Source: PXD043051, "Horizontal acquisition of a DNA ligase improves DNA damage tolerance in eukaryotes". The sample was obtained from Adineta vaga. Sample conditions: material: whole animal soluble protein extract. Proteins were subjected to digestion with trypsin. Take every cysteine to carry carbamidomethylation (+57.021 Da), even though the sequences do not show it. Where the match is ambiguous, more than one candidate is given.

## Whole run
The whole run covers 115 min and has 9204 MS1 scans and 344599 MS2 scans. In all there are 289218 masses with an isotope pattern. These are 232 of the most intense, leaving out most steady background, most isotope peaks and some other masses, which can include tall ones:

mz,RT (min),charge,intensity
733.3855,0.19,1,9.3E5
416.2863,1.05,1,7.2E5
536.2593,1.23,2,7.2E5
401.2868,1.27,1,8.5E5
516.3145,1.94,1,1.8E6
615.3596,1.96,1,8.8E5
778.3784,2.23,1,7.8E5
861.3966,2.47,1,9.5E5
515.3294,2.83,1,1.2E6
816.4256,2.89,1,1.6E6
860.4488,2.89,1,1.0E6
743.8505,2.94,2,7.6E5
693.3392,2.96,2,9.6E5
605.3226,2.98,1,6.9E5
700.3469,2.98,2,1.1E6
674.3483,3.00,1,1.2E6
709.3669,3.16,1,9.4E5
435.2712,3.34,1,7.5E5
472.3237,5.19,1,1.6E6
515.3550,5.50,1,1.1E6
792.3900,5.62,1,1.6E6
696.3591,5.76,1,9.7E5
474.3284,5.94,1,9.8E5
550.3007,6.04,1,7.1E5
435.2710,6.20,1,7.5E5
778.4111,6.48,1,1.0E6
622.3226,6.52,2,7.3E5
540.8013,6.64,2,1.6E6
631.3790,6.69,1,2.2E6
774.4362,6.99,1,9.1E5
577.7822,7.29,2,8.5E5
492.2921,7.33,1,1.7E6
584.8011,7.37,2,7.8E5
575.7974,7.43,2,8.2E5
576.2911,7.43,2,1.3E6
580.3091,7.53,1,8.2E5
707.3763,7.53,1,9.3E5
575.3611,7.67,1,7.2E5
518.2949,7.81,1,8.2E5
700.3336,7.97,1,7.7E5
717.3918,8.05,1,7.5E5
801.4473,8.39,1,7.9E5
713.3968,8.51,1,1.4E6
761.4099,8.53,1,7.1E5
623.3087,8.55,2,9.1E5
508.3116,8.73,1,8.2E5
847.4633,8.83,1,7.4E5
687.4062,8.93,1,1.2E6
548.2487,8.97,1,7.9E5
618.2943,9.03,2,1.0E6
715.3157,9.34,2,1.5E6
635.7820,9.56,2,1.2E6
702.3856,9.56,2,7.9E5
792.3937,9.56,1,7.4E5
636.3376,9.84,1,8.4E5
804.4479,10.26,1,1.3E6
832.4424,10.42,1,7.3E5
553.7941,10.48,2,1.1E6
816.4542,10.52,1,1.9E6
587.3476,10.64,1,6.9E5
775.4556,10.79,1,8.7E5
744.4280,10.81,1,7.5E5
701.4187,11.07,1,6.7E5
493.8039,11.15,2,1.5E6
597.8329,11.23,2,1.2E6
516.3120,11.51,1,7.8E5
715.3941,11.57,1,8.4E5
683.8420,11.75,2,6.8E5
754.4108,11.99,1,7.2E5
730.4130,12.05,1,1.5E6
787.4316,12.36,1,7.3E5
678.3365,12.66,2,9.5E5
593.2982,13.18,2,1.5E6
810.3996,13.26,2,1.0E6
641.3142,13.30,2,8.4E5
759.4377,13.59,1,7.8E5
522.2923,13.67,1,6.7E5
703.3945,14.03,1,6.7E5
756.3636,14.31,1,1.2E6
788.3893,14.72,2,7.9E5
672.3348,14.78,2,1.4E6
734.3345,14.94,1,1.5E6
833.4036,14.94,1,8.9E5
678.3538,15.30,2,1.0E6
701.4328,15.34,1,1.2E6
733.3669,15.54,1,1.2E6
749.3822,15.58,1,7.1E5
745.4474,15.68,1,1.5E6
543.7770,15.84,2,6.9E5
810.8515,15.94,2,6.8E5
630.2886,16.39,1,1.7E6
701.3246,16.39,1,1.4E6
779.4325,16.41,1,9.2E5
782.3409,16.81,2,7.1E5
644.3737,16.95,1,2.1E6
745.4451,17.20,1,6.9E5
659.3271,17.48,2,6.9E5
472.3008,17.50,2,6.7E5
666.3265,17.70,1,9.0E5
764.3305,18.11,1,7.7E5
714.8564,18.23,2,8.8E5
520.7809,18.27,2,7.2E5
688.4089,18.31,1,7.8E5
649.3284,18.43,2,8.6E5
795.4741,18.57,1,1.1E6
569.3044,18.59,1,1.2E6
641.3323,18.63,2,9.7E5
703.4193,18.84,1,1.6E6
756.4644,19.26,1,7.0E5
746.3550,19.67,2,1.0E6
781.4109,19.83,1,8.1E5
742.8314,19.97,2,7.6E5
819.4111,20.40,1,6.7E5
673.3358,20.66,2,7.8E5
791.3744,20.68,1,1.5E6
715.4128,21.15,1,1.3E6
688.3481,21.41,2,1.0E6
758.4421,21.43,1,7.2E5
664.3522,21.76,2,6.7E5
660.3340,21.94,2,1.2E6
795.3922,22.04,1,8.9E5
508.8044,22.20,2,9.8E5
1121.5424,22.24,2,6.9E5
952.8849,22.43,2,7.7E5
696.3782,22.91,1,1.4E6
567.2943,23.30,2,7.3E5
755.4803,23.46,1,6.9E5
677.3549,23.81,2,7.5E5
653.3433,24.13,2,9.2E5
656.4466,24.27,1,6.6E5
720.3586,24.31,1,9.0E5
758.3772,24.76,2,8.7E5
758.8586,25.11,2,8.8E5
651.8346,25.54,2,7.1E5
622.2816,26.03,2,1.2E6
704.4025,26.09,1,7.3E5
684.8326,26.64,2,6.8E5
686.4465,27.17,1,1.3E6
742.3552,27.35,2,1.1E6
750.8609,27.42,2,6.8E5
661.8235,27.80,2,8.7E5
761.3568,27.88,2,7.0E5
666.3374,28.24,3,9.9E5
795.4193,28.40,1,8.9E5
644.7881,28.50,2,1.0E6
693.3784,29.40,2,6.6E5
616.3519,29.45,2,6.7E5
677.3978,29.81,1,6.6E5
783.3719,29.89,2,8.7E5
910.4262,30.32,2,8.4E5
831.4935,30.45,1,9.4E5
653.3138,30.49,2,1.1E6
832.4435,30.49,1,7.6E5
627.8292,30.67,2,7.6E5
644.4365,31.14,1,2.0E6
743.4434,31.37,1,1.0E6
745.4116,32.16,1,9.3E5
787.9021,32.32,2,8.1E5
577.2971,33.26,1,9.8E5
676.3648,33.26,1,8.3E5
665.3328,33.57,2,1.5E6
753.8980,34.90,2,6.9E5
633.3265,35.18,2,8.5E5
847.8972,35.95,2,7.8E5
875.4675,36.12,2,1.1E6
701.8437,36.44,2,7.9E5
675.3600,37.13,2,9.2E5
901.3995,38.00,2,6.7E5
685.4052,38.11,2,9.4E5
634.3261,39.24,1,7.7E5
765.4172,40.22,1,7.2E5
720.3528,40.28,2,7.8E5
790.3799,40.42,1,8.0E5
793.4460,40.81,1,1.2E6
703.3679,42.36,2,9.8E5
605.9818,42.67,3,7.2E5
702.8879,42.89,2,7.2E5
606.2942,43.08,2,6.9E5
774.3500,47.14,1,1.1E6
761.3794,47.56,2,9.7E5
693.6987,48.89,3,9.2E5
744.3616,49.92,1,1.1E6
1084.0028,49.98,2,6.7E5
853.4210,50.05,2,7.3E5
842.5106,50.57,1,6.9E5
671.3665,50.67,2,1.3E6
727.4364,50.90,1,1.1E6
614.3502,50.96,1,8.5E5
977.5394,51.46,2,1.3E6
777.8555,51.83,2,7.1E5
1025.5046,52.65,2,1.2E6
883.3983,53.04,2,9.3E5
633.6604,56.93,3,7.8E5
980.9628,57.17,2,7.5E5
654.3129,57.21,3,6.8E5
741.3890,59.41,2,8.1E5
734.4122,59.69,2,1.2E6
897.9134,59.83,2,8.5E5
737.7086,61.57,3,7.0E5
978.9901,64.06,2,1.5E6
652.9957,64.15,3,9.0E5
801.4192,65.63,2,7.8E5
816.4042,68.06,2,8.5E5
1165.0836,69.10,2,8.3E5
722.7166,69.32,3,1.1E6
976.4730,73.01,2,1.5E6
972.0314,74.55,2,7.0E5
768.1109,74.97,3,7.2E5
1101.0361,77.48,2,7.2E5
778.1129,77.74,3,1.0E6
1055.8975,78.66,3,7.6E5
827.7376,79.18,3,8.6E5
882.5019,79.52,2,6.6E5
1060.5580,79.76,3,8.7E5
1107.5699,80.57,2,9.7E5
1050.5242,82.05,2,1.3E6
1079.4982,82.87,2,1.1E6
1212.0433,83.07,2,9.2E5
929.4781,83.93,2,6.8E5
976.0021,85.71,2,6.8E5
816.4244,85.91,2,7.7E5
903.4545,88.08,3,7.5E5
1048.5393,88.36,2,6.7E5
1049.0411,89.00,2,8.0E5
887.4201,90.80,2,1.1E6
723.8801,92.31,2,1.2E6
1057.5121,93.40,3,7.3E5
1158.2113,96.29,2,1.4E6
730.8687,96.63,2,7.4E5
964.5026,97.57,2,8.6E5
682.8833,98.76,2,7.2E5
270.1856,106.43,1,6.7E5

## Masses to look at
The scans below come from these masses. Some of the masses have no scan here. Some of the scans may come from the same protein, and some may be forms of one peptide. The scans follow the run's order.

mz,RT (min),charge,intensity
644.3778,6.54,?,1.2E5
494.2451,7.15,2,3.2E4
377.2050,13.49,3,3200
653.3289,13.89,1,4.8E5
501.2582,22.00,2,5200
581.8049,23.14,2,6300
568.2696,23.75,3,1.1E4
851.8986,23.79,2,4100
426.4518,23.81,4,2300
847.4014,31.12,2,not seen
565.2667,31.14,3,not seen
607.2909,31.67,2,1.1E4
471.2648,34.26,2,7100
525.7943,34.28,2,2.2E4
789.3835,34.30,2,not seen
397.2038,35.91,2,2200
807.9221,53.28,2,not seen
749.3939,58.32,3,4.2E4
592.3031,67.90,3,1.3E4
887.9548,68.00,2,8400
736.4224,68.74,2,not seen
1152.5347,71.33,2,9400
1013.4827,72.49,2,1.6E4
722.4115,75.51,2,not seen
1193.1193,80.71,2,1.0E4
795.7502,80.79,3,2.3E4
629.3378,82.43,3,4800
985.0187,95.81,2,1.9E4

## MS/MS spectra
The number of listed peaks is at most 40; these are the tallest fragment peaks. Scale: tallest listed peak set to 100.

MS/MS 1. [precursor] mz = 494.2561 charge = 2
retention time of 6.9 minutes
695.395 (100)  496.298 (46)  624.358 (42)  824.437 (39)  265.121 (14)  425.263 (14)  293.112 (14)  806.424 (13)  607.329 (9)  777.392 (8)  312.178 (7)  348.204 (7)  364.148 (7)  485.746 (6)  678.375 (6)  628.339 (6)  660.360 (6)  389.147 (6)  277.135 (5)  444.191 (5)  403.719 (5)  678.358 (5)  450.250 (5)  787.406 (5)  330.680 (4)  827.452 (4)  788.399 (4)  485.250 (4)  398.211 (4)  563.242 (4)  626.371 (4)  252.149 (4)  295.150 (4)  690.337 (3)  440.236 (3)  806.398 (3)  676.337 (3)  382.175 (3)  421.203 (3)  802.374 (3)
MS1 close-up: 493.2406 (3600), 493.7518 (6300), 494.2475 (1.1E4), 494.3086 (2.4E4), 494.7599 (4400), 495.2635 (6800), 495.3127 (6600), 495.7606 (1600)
Putative peptide: YEAQAIHR
Confidence in the match: 99%
From: Uncharacterized protein (EDS130_LOCUS24798, A0A814VNU8, Adineta ricciae)
Fragment assignments: a(2) 265.121 | b(2) 293.112 | y(2)-NH3 295.150 | y(2) 312.178 | y(6) 2+ 348.204 | b(3) 364.148 | y(7)-H2O 2+ 403.719 | y(3) 425.263 | internal QAIH 450.250 | precursor-H2O 2+ 485.250 | precursor-NH3 2+ 485.746 | y(4) 496.298 | b(5) 563.242 | y(5)-NH3 607.329 | y(5) 624.358 | b(6) 676.337 | y(6)-NH3 678.375 | y(6) 695.395 | y(7)-H2O 806.424 | y(7) 824.437

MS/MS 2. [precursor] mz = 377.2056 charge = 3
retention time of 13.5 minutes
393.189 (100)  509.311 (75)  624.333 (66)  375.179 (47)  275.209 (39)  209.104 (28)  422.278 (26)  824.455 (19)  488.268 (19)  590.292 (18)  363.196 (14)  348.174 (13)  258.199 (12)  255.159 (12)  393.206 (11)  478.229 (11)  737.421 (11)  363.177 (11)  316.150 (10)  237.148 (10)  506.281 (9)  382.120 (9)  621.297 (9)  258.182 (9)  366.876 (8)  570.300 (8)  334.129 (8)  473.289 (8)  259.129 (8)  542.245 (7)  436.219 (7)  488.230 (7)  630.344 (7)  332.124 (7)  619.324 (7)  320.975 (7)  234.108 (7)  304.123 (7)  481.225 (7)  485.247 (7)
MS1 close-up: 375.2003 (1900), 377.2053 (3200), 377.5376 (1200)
Putative peptide: HAPSLDSFKK
Confidence in the match: 99%
From: Uncharacterized protein (EDS130_LOCUS23958, A0A814UIA5, Adineta ricciae)
Fragment assignments: b(2) 209.104 | y(4) 2+ 255.159 | y(2)-NH3 258.182 | y(2) 275.209 | internal SLD 316.150 | b(4)-H2O 375.179 | b(4) 393.189 | y(3) 422.278 | internal DSFK 478.229 | b(5)-H2O 488.268 | b(5) 506.281 | y(4) 509.311 | b(6) 621.297 | y(5) 624.333 | y(6) 737.421 | y(7) 824.455

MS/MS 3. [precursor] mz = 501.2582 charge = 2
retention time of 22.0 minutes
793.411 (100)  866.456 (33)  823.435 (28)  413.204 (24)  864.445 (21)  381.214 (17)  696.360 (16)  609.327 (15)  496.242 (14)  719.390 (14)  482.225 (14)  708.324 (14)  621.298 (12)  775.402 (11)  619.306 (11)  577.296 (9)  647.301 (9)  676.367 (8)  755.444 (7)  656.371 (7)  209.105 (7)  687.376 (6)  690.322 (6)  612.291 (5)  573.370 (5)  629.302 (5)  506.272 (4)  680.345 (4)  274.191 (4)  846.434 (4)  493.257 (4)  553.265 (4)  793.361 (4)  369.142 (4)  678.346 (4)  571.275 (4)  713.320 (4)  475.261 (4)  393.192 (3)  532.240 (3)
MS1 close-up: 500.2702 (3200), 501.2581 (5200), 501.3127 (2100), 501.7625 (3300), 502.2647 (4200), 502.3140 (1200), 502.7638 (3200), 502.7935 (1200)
Relative to scan 2, the neutral mass is about 128.09 Da lighter. Recurring here: scan 2's b(2), b(4), b(5) and b(6). Shifted by that mass: that scan's y(4) to 381.214 (y(3) here), y(5) to 496.242 (y(4) here), y(6) to 609.327 (y(5) here), y(7) to 696.360 (y(6) here).
Putative peptide: HAPSLDSFK
Confidence in the match: 99%
From: Uncharacterized protein (EDS130_LOCUS23958, A0A814UIA5, Adineta ricciae)
Fragment assignments: b(2) 209.105 | y(3) 381.214 | b(4) 393.192 | internal PSLD 413.204 | y(4) 496.242 | b(5) 506.272 | y(5) 609.327 | b(6) 621.298 | internal PSLDSF 647.301 | y(6)-H2O 678.346 | b(7)-H2O 690.322 | y(6) 696.360 | b(7) 708.324 | y(7)-H2O 775.402 | y(7) 793.411 | y(8)-H2O 846.434 | y(8) 864.445

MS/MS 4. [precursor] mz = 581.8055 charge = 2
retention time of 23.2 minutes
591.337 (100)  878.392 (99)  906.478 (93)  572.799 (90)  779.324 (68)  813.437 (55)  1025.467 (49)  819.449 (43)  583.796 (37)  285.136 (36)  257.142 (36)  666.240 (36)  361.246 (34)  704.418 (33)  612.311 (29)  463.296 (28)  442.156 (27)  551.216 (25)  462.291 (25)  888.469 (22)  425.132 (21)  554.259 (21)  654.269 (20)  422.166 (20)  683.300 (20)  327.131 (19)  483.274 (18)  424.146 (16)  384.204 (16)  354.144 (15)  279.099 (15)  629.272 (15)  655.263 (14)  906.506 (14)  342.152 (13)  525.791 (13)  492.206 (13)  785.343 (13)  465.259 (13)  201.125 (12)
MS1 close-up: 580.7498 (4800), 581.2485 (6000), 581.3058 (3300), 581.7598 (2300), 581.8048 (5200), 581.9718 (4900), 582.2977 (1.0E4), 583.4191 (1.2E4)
Putative peptide: no confident match

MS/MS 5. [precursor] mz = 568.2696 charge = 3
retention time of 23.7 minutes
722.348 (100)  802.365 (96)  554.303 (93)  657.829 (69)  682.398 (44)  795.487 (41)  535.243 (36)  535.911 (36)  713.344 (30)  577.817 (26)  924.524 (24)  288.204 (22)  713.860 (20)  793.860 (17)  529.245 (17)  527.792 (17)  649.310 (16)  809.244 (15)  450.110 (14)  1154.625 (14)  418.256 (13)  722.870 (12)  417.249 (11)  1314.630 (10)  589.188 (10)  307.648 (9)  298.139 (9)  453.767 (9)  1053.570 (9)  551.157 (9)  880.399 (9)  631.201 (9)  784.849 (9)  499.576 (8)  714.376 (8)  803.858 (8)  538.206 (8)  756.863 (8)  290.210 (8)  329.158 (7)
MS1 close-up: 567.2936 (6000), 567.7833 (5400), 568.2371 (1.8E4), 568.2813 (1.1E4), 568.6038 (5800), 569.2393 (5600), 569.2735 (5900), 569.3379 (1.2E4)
Putative peptide: VCECTEELKHELR
Confidence in the match: 99%
From: Transforming acidic coiled-coil-containing protein C-terminal domain-containing protein (EDS130_LOCUS26926, A0A814YLW4, Adineta ricciae)
Fragment assignments: y(2) 288.204 | y(3) 417.249 | internal CEC 450.110 | y(7)-H2O 2+ 453.767 | y(12) 3+ 535.243 | internal CECT 551.157 | y(4) 554.303 | y(9) 2+ 577.817 | y(10)-NH3 2+ 649.310 | y(10) 2+ 657.829 | y(5) 682.398 | y(11)-H2O 2+ 713.344 | y(11) 2+ 722.348 | y(12)-NH3 2+ 793.860 | y(6) 795.487 | y(12) 2+ 802.365 | y(7) 924.524 | y(8) 1053.570 | y(9) 1154.625 | y(10) 1314.630

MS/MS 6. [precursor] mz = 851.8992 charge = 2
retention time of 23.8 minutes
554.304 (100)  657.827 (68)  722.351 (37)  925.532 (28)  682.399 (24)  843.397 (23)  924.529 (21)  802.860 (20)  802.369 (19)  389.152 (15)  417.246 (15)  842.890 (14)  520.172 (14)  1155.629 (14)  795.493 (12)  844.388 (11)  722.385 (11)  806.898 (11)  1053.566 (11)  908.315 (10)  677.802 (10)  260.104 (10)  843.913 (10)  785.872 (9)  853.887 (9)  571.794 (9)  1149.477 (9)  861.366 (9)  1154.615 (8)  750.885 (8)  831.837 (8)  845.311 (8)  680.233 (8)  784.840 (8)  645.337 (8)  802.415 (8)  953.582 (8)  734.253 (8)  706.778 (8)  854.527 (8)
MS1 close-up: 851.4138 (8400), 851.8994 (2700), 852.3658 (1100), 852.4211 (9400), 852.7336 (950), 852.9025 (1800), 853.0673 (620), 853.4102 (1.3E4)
Same neutral mass as scan 5, in a different charge state and at about the same time. The peaks in common include that scan's y(5), y(6), y(7), y(8), y(9), y(10) 2+, y(11) 2+ and y(12) 2+.
Putative peptide: VCECTEELKHELR
Confidence in the match: 99%
From: Transforming acidic coiled-coil-containing protein C-terminal domain-containing protein (EDS130_LOCUS26926, A0A814YLW4, Adineta ricciae)
Fragment assignments: b(2) 260.104 | b(3) 389.152 | y(3) 417.246 | internal ECTE 520.172 | y(4) 554.304 | y(10) 2+ 657.827 | y(5) 682.399 | y(11) 2+ 722.351 | y(6) 795.493 | y(12) 2+ 802.369 | precursor-H2O 2+ 842.890 | precursor-NH3 2+ 843.397 | b(7) 908.315 | y(7) 924.529 | y(8) 1053.566 | b(9) 1149.477 | y(9) 1154.615

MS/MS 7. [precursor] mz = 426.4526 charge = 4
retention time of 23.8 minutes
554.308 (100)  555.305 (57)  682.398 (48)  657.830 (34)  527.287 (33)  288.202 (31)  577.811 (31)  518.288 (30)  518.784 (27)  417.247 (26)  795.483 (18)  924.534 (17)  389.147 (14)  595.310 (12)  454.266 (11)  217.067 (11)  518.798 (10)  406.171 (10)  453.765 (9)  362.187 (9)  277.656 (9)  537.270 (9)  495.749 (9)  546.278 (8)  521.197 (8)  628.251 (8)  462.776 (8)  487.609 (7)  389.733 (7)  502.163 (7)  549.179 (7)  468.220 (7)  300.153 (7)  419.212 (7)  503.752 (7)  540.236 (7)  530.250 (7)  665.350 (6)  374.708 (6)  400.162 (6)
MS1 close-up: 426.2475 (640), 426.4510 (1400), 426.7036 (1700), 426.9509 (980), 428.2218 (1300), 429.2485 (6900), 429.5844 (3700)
The same neutral mass as scan 6, in a different charge state and at about the same time. Recurring here: that scan's b(3), y(3), y(4), y(5), y(6), y(7) and y(10) 2+.
Putative peptide: VCECTEELKHELR
Confidence in the match: 99%
From: Transforming acidic coiled-coil-containing protein C-terminal domain-containing protein (EDS130_LOCUS26926, A0A814YLW4, Adineta ricciae)
Fragment assignments: y(4) 2+ 277.656 | y(2) 288.202 | b(3) 389.147 | y(6)-NH3 2+ 389.733 | y(3) 417.247 | y(7)-H2O 2+ 453.765 | y(8)-H2O 2+ 518.288 | y(8) 2+ 527.287 | y(4)-NH3 537.270 | b(4) 549.179 | y(4) 554.308 | y(9) 2+ 577.811 | y(10) 2+ 657.830 | y(5) 682.398 | y(6) 795.483 | y(7) 924.534

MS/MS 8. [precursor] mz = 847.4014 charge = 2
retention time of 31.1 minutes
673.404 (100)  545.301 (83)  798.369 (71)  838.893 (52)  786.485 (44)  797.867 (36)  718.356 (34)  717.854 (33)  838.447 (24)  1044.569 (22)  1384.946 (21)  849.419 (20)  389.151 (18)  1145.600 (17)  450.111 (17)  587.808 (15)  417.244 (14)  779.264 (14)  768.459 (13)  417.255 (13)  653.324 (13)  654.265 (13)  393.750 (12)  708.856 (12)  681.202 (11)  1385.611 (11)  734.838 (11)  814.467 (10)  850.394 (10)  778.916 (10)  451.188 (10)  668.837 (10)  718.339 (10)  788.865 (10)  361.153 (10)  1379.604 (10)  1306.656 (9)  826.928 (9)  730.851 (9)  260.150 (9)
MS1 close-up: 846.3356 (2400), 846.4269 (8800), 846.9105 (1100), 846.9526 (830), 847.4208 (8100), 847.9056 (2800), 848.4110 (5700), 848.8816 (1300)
Putative peptide: VCECTEELKQELR
Confidence in the match: 99%
From: a variant or close relative of Transforming acidic coiled-coil-containing protein C-terminal domain-containing protein (EDS130_LOCUS26926, A0A814YLW4, Adineta ricciae)
Fragment assignments: a(3) 361.153 | b(3) 389.151 | y(6) 2+ 393.750 | y(3) 417.244 | internal CEC 450.111 | y(4) 545.301 | y(10) 2+ 653.324 | y(5) 673.404 | y(11)-H2O 2+ 708.856 | y(11) 2+ 717.854 | y(11) 2+ M+1 718.356 | y(6)-H2O 768.459 | b(6) 779.264 | y(6) 786.485 | y(12)-H2O 2+ 788.865 | y(12) 2+ 797.867 | precursor-NH3 2+ 838.893 | y(8) 1044.569 | y(9) 1145.600

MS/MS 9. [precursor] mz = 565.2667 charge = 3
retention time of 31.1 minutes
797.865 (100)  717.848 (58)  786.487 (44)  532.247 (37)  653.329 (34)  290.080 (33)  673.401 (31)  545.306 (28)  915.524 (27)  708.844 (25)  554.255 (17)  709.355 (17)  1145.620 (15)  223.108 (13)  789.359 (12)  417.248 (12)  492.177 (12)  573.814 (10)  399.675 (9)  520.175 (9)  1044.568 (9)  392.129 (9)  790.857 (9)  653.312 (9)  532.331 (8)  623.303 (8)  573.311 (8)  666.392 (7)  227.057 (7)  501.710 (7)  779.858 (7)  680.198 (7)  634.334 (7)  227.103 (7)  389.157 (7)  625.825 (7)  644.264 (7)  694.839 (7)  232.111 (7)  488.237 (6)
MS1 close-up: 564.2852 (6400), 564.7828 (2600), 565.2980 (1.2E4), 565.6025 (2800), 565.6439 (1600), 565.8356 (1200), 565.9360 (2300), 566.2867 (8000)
The same neutral mass as scan 8, at another charge and at about the same time. Recurring here: scan 8's y(4), y(5), y(6), y(8), y(9), y(10) 2+, y(11) 2+ and y(12) 2+.
Putative peptide: VCECTEELKQELR
Confidence in the match: 99%
From: a variant or close relative of Transforming acidic coiled-coil-containing protein C-terminal domain-containing protein (EDS130_LOCUS26926, A0A814YLW4, Adineta ricciae)
Fragment assignments: a(2) 232.111 | internal CE 290.080 | b(3) 389.157 | y(3) 417.248 | internal ECTE 520.175 | y(12) 3+ 532.247 | y(4) 545.306 | y(9) 2+ 573.311 | y(9) 2+ M+1 573.814 | y(10) 2+ 653.329 | y(5) 673.401 | y(11)-H2O 2+ 708.844 | y(11) 2+ 717.848 | y(6) 786.487 | y(12)-NH3 2+ 789.359 | y(12) 2+ 797.865 | y(7) 915.524 | y(8) 1044.568 | y(9) 1145.620

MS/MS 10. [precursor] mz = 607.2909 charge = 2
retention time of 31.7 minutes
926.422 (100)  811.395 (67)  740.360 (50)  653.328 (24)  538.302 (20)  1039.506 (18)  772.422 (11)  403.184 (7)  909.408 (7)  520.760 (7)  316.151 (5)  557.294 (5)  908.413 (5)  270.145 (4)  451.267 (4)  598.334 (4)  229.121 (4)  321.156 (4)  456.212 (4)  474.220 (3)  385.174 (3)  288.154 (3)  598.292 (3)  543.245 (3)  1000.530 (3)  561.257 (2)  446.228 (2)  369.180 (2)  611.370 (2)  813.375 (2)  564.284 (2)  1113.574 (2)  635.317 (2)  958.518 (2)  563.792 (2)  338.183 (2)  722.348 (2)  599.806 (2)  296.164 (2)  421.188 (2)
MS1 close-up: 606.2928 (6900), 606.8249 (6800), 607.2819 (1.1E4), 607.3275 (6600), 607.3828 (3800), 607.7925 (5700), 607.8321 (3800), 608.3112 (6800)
Putative peptide: SSIDASDSIYR
Confidence in the match: 99%
From: Uncharacterized protein (EDS130_LOCUS24798, A0A814VNU8, Adineta ricciae)
Fragment assignments: internal ID 229.121 | b(3)-H2O 270.145 | b(3) 288.154 | internal SID 316.151 | y(2)-NH3 321.156 | y(2) 338.183 | b(4)-H2O 385.174 | b(4) 403.184 | a(5) 446.228 | y(3) 451.267 | b(5)-H2O 456.212 | b(5) 474.220 | y(4) 538.302 | b(6)-H2O 543.245 | b(6) 561.257 | y(5)-H2O 635.317 | y(5) 653.328 | y(6)-H2O 722.348 | y(6) 740.360 | y(7) 811.395 | y(8)-H2O 908.413 | y(8) 926.422 | y(9) 1039.506

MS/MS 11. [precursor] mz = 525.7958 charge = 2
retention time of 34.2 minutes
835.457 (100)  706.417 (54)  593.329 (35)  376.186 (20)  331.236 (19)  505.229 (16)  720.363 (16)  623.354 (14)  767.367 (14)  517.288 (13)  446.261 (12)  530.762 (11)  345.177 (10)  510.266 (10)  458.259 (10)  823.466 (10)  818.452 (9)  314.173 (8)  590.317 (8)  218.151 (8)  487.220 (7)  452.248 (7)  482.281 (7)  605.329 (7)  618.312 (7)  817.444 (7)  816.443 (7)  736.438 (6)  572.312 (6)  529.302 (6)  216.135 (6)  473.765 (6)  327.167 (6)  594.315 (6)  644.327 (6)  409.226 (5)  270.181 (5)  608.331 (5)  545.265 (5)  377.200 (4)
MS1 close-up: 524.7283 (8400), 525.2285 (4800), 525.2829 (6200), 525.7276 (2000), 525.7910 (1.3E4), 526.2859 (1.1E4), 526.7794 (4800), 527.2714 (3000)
Putative peptide: SKELFDLAK
Confidence in the match: 99%
From: Uncharacterized protein (BJG266_LOCUS20172, A0A815F1V9, Adineta steineri)
Fragment assignments: b(2) 216.135 | y(2) 218.151 | b(3)-H2O 327.167 | y(3) 331.236 | b(3) 345.177 | internal LFD 376.186 | y(7)-H2O 2+ 409.226 | y(4) 446.261 | b(4) 458.259 | y(8)-NH3 2+ 473.765 | y(8) 2+ 482.281 | internal ELFD 505.229 | precursor-NH3 2+ 517.288 | y(5) 593.329 | b(5) 605.329 | y(6) 706.417 | b(6) 720.363 | y(7)-H2O 817.444 | y(7) 835.457

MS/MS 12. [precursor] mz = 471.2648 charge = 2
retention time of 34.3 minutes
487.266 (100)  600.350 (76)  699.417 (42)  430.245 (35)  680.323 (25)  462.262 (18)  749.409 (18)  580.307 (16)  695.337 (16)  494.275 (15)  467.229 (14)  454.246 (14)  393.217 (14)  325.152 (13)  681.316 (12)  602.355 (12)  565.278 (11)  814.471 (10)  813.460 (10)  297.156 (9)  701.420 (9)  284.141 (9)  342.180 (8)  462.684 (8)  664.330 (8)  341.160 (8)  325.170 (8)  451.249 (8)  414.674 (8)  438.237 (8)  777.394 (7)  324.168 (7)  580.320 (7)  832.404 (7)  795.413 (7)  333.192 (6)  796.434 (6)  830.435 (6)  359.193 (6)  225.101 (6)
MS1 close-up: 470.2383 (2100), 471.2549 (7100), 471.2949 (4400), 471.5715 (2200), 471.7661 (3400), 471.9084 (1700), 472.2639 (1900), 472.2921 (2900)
Putative peptide: QNVIGPWK
Confidence in the match: 99%
From: Uncharacterized protein (BJG266_LOCUS20172, A0A815F1V9, Adineta steineri)
Fragment assignments: b(2)-H2O 225.101 | internal PW 284.141 | b(3)-H2O 324.168 | b(3)-NH3 325.152 | y(2) 333.192 | internal GPW 341.160 | b(3) 342.180 | y(3) 430.245 | b(4)-NH3 438.237 | internal IGPW 454.246 | precursor-H2O 2+ 462.262 | y(4) 487.266 | b(5)-H2O 494.275 | y(5) 600.350 | y(6) 699.417 | b(7)-H2O 777.394 | b(7) 795.413 | y(7)-NH3 796.434 | y(7) 813.460

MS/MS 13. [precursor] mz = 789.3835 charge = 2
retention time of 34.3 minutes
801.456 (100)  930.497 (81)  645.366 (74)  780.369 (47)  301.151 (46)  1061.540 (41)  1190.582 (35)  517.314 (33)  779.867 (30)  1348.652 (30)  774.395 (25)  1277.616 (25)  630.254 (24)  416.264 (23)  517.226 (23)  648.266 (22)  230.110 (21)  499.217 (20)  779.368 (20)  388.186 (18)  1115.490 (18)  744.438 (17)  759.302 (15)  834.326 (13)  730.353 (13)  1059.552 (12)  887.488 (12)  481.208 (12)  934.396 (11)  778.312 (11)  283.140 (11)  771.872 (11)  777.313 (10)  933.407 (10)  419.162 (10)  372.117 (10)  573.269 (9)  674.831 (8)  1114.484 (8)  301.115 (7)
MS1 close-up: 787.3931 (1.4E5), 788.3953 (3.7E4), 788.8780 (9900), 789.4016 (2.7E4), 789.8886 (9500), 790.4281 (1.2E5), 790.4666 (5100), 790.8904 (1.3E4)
Putative peptide: TQASEMEGVQTQLR
Confidence in the match: 99%
From: Transforming acidic coiled-coil-containing protein C-terminal domain-containing protein (EDS130_LOCUS26926, A0A814YLW4, Adineta ricciae)
Fragment assignments: b(2) 230.110 | b(3)-H2O 283.140 | b(3) 301.151 | b(4) 388.186 | y(3) 416.264 | internal ASEM 419.162 | b(5)-H2O 499.217 | b(5) 517.226 | y(4) 517.314 | b(6)-H2O 630.254 | y(5) 645.366 | b(6) 648.266 | y(12) 2+ 674.831 | y(13)-NH3 2+ 730.353 | y(6) 744.438 | b(7)-H2O 759.302 | b(7) 777.313 | precursor-H2O 2+ 780.369 | y(7) 801.456 | b(8) 834.326 | y(8) 930.497 | b(9) 933.407 | y(9) 1061.540 | y(10) 1190.582 | y(11) 1277.616 | y(12) 1348.652

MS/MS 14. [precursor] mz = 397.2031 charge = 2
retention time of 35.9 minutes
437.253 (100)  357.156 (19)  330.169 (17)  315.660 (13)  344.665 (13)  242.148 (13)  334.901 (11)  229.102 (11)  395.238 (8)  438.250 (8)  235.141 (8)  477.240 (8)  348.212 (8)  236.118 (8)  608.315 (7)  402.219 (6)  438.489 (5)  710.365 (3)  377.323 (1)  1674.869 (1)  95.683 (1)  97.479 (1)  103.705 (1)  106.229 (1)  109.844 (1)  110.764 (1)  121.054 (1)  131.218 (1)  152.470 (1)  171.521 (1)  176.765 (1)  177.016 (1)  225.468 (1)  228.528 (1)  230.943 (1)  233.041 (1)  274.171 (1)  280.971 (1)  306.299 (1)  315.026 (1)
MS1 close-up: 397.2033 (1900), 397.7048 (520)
Putative peptide: NANGYVR
Confidence in the match: 30%
From: Uncharacterized protein (EDS130_LOCUS24798, A0A814VNU8, Adineta ricciae), if the peptide is right
Fragment assignments: b(4) 357.156 | y(3) 437.253 | y(4)-NH3 477.240 | y(5) 608.315

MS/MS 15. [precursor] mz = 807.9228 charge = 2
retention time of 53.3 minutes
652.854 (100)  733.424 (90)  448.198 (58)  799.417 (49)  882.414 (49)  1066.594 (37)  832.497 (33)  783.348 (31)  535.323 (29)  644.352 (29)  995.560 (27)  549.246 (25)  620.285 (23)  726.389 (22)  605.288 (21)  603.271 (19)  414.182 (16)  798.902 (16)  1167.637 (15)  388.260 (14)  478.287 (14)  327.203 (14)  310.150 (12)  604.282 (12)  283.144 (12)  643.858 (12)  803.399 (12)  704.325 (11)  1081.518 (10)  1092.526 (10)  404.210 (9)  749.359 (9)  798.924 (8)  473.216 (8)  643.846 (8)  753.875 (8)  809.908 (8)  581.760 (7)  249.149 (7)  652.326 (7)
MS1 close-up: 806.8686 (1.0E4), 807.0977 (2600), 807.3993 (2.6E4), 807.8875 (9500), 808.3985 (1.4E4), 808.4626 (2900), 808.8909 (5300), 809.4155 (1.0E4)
Putative peptide: YFHTAYVPTFIKQ
Confidence in the match: 99%
From: a variant or close relative of Uncharacterized protein (EDS130_LOCUS24798, A0A814VNU8, Adineta ricciae)
Fragment assignments: a(2) 283.144 | internal HTA 310.150 | y(3) 388.260 | b(3) 448.198 | internal HTAY 473.216 | y(4) 535.323 | b(4) 549.246 | b(10)-H2O 2+ 605.288 | b(5) 620.285 | y(11)-H2O 2+ 643.846 | y(11) 2+ 652.854 | y(12) 2+ 726.389 | y(6) 733.424 | b(6) 783.348 | precursor-H2O 2+ 798.924 | precursor-NH3 2+ 799.417 | y(7) 832.497 | b(7) 882.414 | y(8) 995.560 | y(9) 1066.594 | y(10) 1167.637

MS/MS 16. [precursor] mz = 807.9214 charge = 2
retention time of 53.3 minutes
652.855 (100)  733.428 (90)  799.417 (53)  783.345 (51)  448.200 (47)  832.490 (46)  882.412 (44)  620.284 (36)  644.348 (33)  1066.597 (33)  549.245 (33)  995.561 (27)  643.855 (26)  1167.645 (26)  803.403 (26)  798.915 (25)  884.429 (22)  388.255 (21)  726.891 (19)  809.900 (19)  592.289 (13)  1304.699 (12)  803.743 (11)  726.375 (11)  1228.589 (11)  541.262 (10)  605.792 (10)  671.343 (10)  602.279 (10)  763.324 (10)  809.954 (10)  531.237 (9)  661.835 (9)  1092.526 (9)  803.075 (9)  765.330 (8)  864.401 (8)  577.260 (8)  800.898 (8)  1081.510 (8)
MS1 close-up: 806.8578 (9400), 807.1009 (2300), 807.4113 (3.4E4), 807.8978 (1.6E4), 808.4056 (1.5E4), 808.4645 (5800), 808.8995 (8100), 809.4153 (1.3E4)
The same precursor as scan 15 and at about the same time. Recurring here: scan 15's b(7), y(3), y(6), y(7), y(8), y(9), y(10) and y(11) 2+.
Putative peptide: YFHTAYVPTFIKQ
Confidence in the match: 99%
From: a variant or close relative of Uncharacterized protein (EDS130_LOCUS24798, A0A814VNU8, Adineta ricciae)
Fragment assignments: y(3) 388.255 | b(3) 448.200 | b(4)-H2O 531.237 | b(4) 549.245 | a(5) 592.289 | b(5)-H2O 602.279 | b(5) 620.284 | y(11)-H2O 2+ 643.855 | y(11)-NH3 2+ 644.348 | y(11) 2+ 652.855 | b(11)-H2O 2+ 661.835 | y(6) 733.428 | b(6)-H2O 765.330 | b(6) 783.345 | precursor-H2O 2+ 798.915 | precursor-NH3 2+ 799.417 | y(7) 832.490 | b(7)-H2O 864.401 | b(7) 882.412 | y(8) 995.561 | y(9) 1066.597 | y(10) 1167.645 | y(11) 1304.699

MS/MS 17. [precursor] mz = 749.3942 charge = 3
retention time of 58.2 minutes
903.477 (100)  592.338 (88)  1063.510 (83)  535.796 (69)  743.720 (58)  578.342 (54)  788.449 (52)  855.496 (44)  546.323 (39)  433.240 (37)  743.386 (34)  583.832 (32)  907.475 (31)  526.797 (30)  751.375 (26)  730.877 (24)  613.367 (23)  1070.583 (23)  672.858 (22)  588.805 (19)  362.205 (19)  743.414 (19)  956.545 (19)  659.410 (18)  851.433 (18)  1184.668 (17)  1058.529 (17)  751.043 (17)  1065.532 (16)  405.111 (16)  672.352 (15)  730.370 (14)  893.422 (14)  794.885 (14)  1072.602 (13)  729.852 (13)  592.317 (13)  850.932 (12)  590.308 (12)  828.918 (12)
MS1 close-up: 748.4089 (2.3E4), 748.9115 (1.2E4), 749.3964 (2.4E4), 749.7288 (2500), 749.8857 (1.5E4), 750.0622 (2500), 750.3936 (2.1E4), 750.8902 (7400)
Putative peptide: KKENIELTNICDELLATNK
Confidence in the match: 99%
From: Transforming acidic coiled-coil-containing protein C-terminal domain-containing protein (EDS130_LOCUS26926, A0A814YLW4, Adineta ricciae)
Fragment assignments: y(3) 362.205 | internal CDE 405.111 | y(4) 433.240 | b(9)-H2O 2+ 526.797 | b(9) 2+ 535.796 | y(5) 546.323 | b(10)-NH3 2+ 583.832 | y(10) 2+ 588.805 | b(10) 2+ 592.338 | b(5) 613.367 | y(6) 659.410 | b(11) 2+ 672.352 | b(11) 2+ M+1 672.858 | precursor-H2O 3+ 743.386 | precursor-NH3 3+ 743.720 | y(7) 788.449 | b(14) 2+ 850.932 | b(14) 2+ M+1 851.433 | b(7) 855.496 | y(8) 903.477 | b(15) 2+ 907.475 | b(8) 956.545 | y(9) 1063.510 | b(9) 1070.583

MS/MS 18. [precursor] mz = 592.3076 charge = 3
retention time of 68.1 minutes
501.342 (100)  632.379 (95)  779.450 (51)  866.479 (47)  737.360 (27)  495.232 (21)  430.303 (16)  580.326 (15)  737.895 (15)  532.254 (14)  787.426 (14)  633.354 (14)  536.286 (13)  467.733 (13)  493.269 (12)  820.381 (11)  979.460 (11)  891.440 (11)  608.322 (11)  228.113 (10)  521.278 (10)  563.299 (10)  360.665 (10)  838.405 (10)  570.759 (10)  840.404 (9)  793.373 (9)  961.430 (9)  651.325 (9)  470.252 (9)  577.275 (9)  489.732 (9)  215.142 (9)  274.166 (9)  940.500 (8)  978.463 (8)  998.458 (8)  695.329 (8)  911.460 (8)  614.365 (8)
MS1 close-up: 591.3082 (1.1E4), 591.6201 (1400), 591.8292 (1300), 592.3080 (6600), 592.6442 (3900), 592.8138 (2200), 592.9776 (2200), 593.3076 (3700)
Putative peptide: SNVGHLETASFMAGLLK
Confidence in the match: 99%
From: Uncharacterized protein (EDS130_LOCUS24798, A0A814VNU8, Adineta ricciae)
Fragment assignments: b(7)-NH3 2+ 360.665 | y(4) 430.303 | b(10)-H2O 2+ 489.732 | b(5) 495.232 | y(5) 501.342 | y(16) 3+ 563.299 | b(6) 608.322 | y(6) 632.379 | b(7) 737.360 | y(14) 2+ 737.895 | y(7) 779.450 | y(15) 2+ 787.426 | b(8) 838.405 | y(8) 866.479 | b(9)-H2O 891.440 | b(10)-H2O 978.463 | b(10)-NH3 979.460

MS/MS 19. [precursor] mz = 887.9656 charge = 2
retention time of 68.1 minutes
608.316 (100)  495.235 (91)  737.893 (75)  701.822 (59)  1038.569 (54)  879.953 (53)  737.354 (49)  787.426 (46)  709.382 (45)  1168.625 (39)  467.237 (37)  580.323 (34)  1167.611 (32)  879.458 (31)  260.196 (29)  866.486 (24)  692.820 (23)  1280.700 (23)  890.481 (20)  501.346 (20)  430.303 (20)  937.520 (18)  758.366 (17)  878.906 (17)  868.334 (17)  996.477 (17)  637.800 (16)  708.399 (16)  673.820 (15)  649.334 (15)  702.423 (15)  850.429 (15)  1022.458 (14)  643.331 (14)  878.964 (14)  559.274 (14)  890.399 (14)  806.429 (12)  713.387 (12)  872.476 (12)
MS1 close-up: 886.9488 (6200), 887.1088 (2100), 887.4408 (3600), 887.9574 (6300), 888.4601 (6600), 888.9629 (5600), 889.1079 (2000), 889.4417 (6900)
Same neutral mass as scan 18, in a different charge state and at about the same time. The peaks in common include scan 18's b(5), b(6), b(7), y(4), y(5), y(8), y(14) 2+ and y(15) 2+.
Putative peptide: SNVGHLETASFMAGLLK
Confidence in the match: 99%
From: Uncharacterized protein (EDS130_LOCUS24798, A0A814VNU8, Adineta ricciae)
Fragment assignments: y(2) 260.196 | y(4) 430.303 | a(5) 467.237 | b(5) 495.235 | y(5) 501.346 | a(6) 580.323 | b(6) 608.316 | b(12) 2+ 637.800 | b(14)-H2O 2+ 692.820 | b(14) 2+ 701.822 | y(13) 2+ 709.382 | b(7) 737.354 | y(14) 2+ 737.893 | b(15) 2+ 758.366 | y(15) 2+ 787.426 | y(8) 866.486 | precursor-H2O 2+ 878.964 | precursor-NH3 2+ 879.458 | precursor-NH3 2+ M+1 879.953 | y(9) 937.520 | b(10) 996.477 | y(10) 1038.569 | y(11) 1167.611 | y(11) M+1 1168.625 | y(12) 1280.700

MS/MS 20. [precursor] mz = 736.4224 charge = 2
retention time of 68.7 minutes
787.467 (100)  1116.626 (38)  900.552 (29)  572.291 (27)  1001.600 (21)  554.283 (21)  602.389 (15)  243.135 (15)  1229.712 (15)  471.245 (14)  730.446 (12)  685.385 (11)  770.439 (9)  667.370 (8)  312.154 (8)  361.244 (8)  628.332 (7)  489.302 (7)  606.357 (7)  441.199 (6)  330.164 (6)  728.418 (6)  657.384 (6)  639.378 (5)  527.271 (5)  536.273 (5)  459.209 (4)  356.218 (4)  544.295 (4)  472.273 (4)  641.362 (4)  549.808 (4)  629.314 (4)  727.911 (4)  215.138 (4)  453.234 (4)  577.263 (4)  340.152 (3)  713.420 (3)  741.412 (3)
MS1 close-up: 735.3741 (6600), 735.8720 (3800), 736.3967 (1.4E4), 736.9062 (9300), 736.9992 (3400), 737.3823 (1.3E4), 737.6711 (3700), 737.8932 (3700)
Putative peptide: none found

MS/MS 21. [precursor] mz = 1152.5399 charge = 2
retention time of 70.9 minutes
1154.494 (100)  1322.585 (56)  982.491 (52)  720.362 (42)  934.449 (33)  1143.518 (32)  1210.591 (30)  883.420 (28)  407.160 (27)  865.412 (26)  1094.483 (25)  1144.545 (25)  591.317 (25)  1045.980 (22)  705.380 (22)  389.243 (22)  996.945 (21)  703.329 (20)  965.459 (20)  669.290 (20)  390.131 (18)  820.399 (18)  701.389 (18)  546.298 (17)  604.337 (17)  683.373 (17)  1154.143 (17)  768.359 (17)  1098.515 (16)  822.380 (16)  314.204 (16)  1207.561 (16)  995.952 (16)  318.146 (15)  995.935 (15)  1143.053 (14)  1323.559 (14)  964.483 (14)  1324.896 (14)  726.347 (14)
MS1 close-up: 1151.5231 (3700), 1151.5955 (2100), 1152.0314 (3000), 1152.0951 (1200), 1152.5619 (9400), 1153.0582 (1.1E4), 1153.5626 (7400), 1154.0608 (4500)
Putative peptide: TLVYNEYVDLCNDTSQLEK
Confidence in the match: 99%
From: MSP domain-containing protein (OXD698_LOCUS16946, A0A819AGR5, Adineta steineri)
Fragment assignments: b(3) 314.204 | y(3) 389.243 | internal YNE 407.160 | b(5) 591.317 | y(5) 604.337 | b(6)-NH3 703.329 | y(6) 705.380 | b(6) 720.362 | y(7) 820.399 | b(7)-H2O 865.412 | b(7) 883.420 | y(8) 934.449 | b(8)-H2O 964.483 | b(8)-NH3 965.459 | b(8) 982.491 | y(16) 2+ 995.935 | y(9) 1094.483 | precursor-H2O 2+ 1143.518 | y(10) 1207.561 | b(10) 1210.591 | y(11) 1322.585

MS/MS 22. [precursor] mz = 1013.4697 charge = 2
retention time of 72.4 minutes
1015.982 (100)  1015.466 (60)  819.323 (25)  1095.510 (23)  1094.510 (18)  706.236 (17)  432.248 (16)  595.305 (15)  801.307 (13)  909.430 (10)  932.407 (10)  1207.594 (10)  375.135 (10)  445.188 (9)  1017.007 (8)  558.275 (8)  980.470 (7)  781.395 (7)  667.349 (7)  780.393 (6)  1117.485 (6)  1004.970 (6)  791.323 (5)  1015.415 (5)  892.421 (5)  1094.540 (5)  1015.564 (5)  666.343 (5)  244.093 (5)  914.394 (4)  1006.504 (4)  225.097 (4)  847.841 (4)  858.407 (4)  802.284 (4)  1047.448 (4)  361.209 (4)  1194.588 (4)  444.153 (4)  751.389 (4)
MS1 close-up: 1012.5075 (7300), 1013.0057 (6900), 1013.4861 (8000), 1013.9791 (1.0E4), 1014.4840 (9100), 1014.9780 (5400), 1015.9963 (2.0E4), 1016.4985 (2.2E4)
Putative peptide: DQMSEDLINAENAYADVK
Confidence in the match: 90%
From: Transforming acidic coiled-coil-containing protein C-terminal domain-containing protein (EDS130_LOCUS26926, A0A814YLW4, Adineta ricciae)
Fragment assignments: b(2) 244.093 | y(3) 361.209 | b(3) 375.135 | y(4) 432.248 | b(4)-H2O 444.153 | y(5) 595.305 | y(6) 666.343 | b(6) 706.236 | y(7) 780.393 | a(7) 791.323 | b(7)-H2O 801.307 | b(7)-NH3 802.284 | b(7) 819.323 | y(8) 909.430 | b(8)-H2O 914.394 | b(8) 932.407 | y(9) 980.470 | y(10) 1094.510 | y(10) M+1 1095.510 | b(10) 1117.485 | y(11) 1207.594

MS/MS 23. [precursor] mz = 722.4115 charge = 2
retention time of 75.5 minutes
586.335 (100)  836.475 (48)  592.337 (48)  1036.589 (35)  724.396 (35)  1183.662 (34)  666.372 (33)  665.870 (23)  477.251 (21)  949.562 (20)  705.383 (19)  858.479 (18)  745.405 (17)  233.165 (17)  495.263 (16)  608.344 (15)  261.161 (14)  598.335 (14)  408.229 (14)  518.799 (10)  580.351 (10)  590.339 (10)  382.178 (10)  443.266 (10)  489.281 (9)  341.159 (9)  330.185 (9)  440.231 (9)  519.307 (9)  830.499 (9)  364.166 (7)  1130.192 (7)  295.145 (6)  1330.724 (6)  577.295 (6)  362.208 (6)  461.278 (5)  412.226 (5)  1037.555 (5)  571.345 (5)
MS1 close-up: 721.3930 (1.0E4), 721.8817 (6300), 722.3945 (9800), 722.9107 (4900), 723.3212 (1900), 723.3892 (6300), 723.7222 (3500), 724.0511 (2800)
Putative peptide: IFFSLLHPGWVK
Confidence in the match: 99%
From: Uncharacterized protein (BJG266_LOCUS20172, A0A815F1V9, Adineta steineri)
Fragment assignments: a(2) 233.165 | b(2) 261.161 | internal FF 295.145 | internal PGW 341.159 | internal FFS-H2O 364.166 | internal FFS 382.178 | b(3) 408.229 | internal PGWV 440.231 | internal FSLL 461.278 | b(4)-H2O 477.251 | y(4) 489.281 | b(4) 495.263 | y(9) 2+ 518.799 | a(5) 580.351 | y(5) 586.335 | b(5)-H2O 590.339 | y(10) 2+ 592.337 | b(5) 608.344 | y(11) 2+ 665.870 | y(11) 2+ M+1 666.372 | y(7) 836.475 | b(7) 858.479 | y(8) 949.562 | y(9) 1036.589 | y(10) 1183.662 | y(11) 1330.724

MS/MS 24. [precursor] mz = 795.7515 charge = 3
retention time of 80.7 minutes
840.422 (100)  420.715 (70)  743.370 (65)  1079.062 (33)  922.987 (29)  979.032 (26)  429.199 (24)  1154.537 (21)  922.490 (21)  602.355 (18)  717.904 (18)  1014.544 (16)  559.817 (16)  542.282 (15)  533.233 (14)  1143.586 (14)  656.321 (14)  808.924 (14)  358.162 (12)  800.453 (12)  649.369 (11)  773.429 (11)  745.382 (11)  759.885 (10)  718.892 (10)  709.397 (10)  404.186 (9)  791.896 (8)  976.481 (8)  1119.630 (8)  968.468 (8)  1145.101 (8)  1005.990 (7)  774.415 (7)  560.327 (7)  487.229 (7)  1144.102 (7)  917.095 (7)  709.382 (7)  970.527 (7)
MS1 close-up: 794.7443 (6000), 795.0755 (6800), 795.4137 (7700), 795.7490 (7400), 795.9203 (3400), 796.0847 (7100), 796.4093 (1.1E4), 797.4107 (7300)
Putative peptide: no reliable match

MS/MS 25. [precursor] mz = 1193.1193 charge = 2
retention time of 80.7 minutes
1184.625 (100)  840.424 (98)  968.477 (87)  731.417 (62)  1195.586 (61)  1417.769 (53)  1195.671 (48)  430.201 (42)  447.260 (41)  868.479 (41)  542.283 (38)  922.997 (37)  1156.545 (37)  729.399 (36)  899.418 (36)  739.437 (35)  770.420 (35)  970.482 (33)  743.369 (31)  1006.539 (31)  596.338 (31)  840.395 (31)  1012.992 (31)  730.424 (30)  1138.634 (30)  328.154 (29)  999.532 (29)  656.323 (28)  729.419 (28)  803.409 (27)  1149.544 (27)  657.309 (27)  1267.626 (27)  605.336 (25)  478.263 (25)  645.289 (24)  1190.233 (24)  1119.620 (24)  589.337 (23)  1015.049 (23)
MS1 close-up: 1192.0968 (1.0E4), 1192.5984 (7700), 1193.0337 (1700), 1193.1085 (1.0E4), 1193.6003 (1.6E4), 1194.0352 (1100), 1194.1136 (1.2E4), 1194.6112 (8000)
Putative peptide: unassigned

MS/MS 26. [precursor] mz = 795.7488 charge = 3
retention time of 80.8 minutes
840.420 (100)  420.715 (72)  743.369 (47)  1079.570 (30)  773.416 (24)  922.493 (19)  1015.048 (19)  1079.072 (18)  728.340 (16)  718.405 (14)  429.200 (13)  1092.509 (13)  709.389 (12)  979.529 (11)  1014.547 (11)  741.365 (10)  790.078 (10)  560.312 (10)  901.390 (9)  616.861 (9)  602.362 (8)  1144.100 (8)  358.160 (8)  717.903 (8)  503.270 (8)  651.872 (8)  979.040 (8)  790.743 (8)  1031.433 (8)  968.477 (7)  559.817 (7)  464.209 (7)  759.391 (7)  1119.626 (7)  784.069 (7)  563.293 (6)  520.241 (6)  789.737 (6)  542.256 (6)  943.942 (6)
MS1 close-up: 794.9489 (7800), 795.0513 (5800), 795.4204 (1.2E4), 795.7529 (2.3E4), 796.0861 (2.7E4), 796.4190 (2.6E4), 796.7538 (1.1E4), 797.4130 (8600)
Putative peptide: IEEAINVVHLLADQPPVEND[Methyl]R
Confidence in the match: 25%
Competing matches: IEEAINVVHLLADQPPVE[Methyl]NDR, 15%
The fragments leave the site open.
From: Uncharacterized protein (EDS130_LOCUS23958, A0A814UIA5, Adineta ricciae), if the peptide is right
Fragment assignments for the first candidate: y(7) 2+ 420.715 | b(9) 2+ 503.270 | y(9) 2+ 542.256 | b(10) 2+ 559.817 | b(12) 2+ 651.872 | b(13) 2+ 709.389 | y(6) 743.369 | y(13) 2+ 759.391 | b(14) 2+ 773.416 | precursor-H2O 3+ 789.737 | precursor-NH3 3+ 790.078 | y(7) 840.420 | y(8) 968.477

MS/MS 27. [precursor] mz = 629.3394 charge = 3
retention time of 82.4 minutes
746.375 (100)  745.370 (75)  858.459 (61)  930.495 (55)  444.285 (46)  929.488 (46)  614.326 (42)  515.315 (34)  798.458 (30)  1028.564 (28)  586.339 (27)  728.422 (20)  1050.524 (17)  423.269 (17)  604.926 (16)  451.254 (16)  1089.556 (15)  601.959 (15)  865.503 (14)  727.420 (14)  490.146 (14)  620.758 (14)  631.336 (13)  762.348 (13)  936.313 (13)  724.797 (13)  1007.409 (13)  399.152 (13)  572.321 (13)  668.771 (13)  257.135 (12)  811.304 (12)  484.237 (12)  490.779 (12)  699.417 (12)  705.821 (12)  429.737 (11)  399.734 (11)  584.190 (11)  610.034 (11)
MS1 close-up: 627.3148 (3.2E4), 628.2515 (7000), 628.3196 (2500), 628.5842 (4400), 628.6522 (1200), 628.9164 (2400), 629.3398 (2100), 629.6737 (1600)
Putative peptide: YSLLHLAMVLDDAPISK
Confidence in the match: 99%
From: a variant or close relative of Uncharacterized protein (EDS130_LOCUS24798, A0A814VNU8, Adineta ricciae)
Fragment assignments: internal DDAP 399.152 | b(7) 2+ 399.734 | y(8) 2+ 429.737 | y(4) 444.285 | y(5) 515.315 | a(5) 586.339 | b(5) 614.326 | a(6) 699.417 | b(6) 727.420 | y(7) 745.370 | b(7) 798.458 | y(8) 858.459 | b(8) 929.488 | b(9) 1028.564

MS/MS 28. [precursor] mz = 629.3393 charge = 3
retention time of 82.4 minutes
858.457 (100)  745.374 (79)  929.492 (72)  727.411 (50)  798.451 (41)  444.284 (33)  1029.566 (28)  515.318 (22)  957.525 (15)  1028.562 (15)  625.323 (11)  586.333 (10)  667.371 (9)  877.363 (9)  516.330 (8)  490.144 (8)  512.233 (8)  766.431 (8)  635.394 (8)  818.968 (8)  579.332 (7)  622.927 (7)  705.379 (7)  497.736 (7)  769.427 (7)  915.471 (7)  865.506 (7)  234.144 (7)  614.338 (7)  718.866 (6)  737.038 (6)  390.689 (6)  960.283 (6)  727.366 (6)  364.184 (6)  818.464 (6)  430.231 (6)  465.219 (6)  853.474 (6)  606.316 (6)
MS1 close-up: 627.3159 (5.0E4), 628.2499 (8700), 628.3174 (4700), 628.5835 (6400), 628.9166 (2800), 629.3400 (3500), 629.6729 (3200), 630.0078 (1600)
Same precursor as scan 27 and at about the same time. Shared peaks include scan 27's b(6), b(7), b(8), b(9), y(4), y(5), y(7) and y(8).
Putative peptide: YSLLHLAMVLDDAPISK
Confidence in the match: 99%
From: a variant or close relative of Uncharacterized protein (EDS130_LOCUS24798, A0A814VNU8, Adineta ricciae)
Fragment assignments: y(2) 234.144 | b(3) 364.184 | y(4) 444.284 | y(5) 515.318 | a(5) 586.333 | b(5) 614.338 | y(13) 2+ 705.379 | y(7)-H2O 727.366 | b(6) 727.411 | y(7) 745.374 | b(7) 798.451 | y(15) 2+ 818.464 | y(15) 2+ M+1 818.968 | y(16)-NH3 2+ 853.474 | y(8) 858.457 | b(8) 929.492 | y(9) 957.525 | b(9) 1028.562

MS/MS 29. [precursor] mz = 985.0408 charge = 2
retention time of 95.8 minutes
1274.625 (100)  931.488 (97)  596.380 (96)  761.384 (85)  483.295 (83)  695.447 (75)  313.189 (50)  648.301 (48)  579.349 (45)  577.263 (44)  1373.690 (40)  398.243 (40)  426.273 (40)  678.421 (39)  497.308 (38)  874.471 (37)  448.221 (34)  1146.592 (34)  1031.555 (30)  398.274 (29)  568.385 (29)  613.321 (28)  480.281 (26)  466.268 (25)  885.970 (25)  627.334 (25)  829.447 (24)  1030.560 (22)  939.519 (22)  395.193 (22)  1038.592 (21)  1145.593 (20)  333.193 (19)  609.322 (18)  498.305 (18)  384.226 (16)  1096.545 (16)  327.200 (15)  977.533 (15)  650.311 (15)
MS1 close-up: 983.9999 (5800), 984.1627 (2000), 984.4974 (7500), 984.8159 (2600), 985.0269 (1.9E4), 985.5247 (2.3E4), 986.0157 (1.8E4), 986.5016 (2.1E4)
Putative peptide: VVNLGLVEDVGILAEDWK
Confidence in the match: 99%
From: Uncharacterized protein (EDS130_LOCUS24798, A0A814VNU8, Adineta ricciae)
Fragment assignments: b(3) 313.189 | y(2) 333.193 | internal VNLG 384.226 | internal NLGL 398.243 | b(4) 426.273 | y(3) 448.221 | b(5)-NH3 466.268 | b(5) 483.295 | a(6) 568.385 | y(4) 577.263 | b(6)-NH3 579.349 | b(6) 596.380 | y(5) 648.301 | b(7)-NH3 678.421 | b(7) 695.447 | y(6) 761.384 | y(7) 874.471 | y(16) 2+ 885.970 | y(8) 931.488 | b(9) 939.519 | y(9) 1030.560 | b(10) 1038.592 | y(10) 1145.593 | y(11) 1274.625 | y(12) 1373.690

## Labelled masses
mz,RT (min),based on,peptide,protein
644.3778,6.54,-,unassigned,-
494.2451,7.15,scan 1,YEAQAIHR,Uncharacterized protein (A0A814VNU8)
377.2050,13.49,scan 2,HAPSLDSFKK,Uncharacterized protein (A0A814UIA5)
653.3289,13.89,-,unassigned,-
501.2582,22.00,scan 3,HAPSLDSFK,Uncharacterized protein (A0A814UIA5)
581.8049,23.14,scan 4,unassigned,-
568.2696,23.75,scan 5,VCECTEELKHELR,Transforming acidic coiled-coil-containing protein C-terminal domain-containing protein (A0A814YLW4)
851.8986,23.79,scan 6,VCECTEELKHELR,Transforming acidic coiled-coil-containing protein C-terminal domain-containing protein (A0A814YLW4)
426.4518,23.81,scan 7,VCECTEELKHELR,Transforming acidic coiled-coil-containing protein C-terminal domain-containing protein (A0A814YLW4)
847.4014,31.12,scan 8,VCECTEELKQELR,a variant or close relative of Transforming acidic coiled-coil-containing protein C-terminal domain-containing protein (A0A814YLW4)
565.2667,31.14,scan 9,VCECTEELKQELR,a variant or close relative of Transforming acidic coiled-coil-containing protein C-terminal domain-containing protein (A0A814YLW4)
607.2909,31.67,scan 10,SSIDASDSIYR,Uncharacterized protein (A0A814VNU8)
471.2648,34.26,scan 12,QNVIGPWK,Uncharacterized protein (A0A815F1V9)
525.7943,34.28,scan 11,SKELFDLAK,Uncharacterized protein (A0A815F1V9)
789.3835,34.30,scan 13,TQASEMEGVQTQLR,Transforming acidic coiled-coil-containing protein C-terminal domain-containing protein (A0A814YLW4)
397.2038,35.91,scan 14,NANGYVR (only a guess),"Uncharacterized protein (A0A814VNU8), if the peptide is right"
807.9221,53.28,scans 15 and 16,YFHTAYVPTFIKQ,a variant or close relative of Uncharacterized protein (A0A814VNU8)
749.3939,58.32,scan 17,KKENIELTNICDELLATNK,Transforming acidic coiled-coil-containing protein C-terminal domain-containing protein (A0A814YLW4)
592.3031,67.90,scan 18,SNVGHLETASFMAGLLK,Uncharacterized protein (A0A814VNU8)
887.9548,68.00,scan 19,SNVGHLETASFMAGLLK,Uncharacterized protein (A0A814VNU8)
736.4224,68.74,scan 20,unassigned,-
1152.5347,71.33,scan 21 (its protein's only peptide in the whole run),TLVYNEYVDLCNDTSQLEK,MSP domain-containing protein (A0A819AGR5) (rests on one peptide)
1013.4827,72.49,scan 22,DQMSEDLINAENAYADVK,Transforming acidic coiled-coil-containing protein C-terminal domain-containing protein (A0A814YLW4)
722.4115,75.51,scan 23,IFFSLLHPGWVK,Uncharacterized protein (A0A815F1V9)
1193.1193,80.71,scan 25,unassigned,-
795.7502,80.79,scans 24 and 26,IEEAINVVHLLADQPPVEND[Methyl]R (only a guess),"Uncharacterized protein (A0A814UIA5), if the peptide is right"
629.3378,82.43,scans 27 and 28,YSLLHLAMVLDDAPISK,a variant or close relative of Uncharacterized protein (A0A814VNU8)
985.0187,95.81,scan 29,VVNLGLVEDVGILAEDWK,Uncharacterized protein (A0A814VNU8)

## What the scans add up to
- Scans 1, 10, 15, 16, 18, 19, 27, 28 and 29: 6 peptides of Uncharacterized protein (EDS130_LOCUS24798, A0A814VNU8, Adineta ricciae) or of its close relatives. Scan 14 may belong here too.
- Scans 2 and 3: 2 peptides of Uncharacterized protein (EDS130_LOCUS23958, A0A814UIA5, Adineta ricciae). These scans cover residues 32-41 of its 394 residues. Scan 26 may belong here too.
- Scans 5, 6, 7, 8, 9, 13, 17 and 22: 5 peptides of Transforming acidic coiled-coil-containing protein C-terminal domain-containing protein (EDS130_LOCUS26926, A0A814YLW4, Adineta ricciae) or of its close relatives.
- Scans 11, 12 and 23: 3 peptides of Uncharacterized protein (BJG266_LOCUS20172, A0A815F1V9, Adineta steineri). These scans cover residues 39-47, 111-118 and 190-201 of its 249 residues.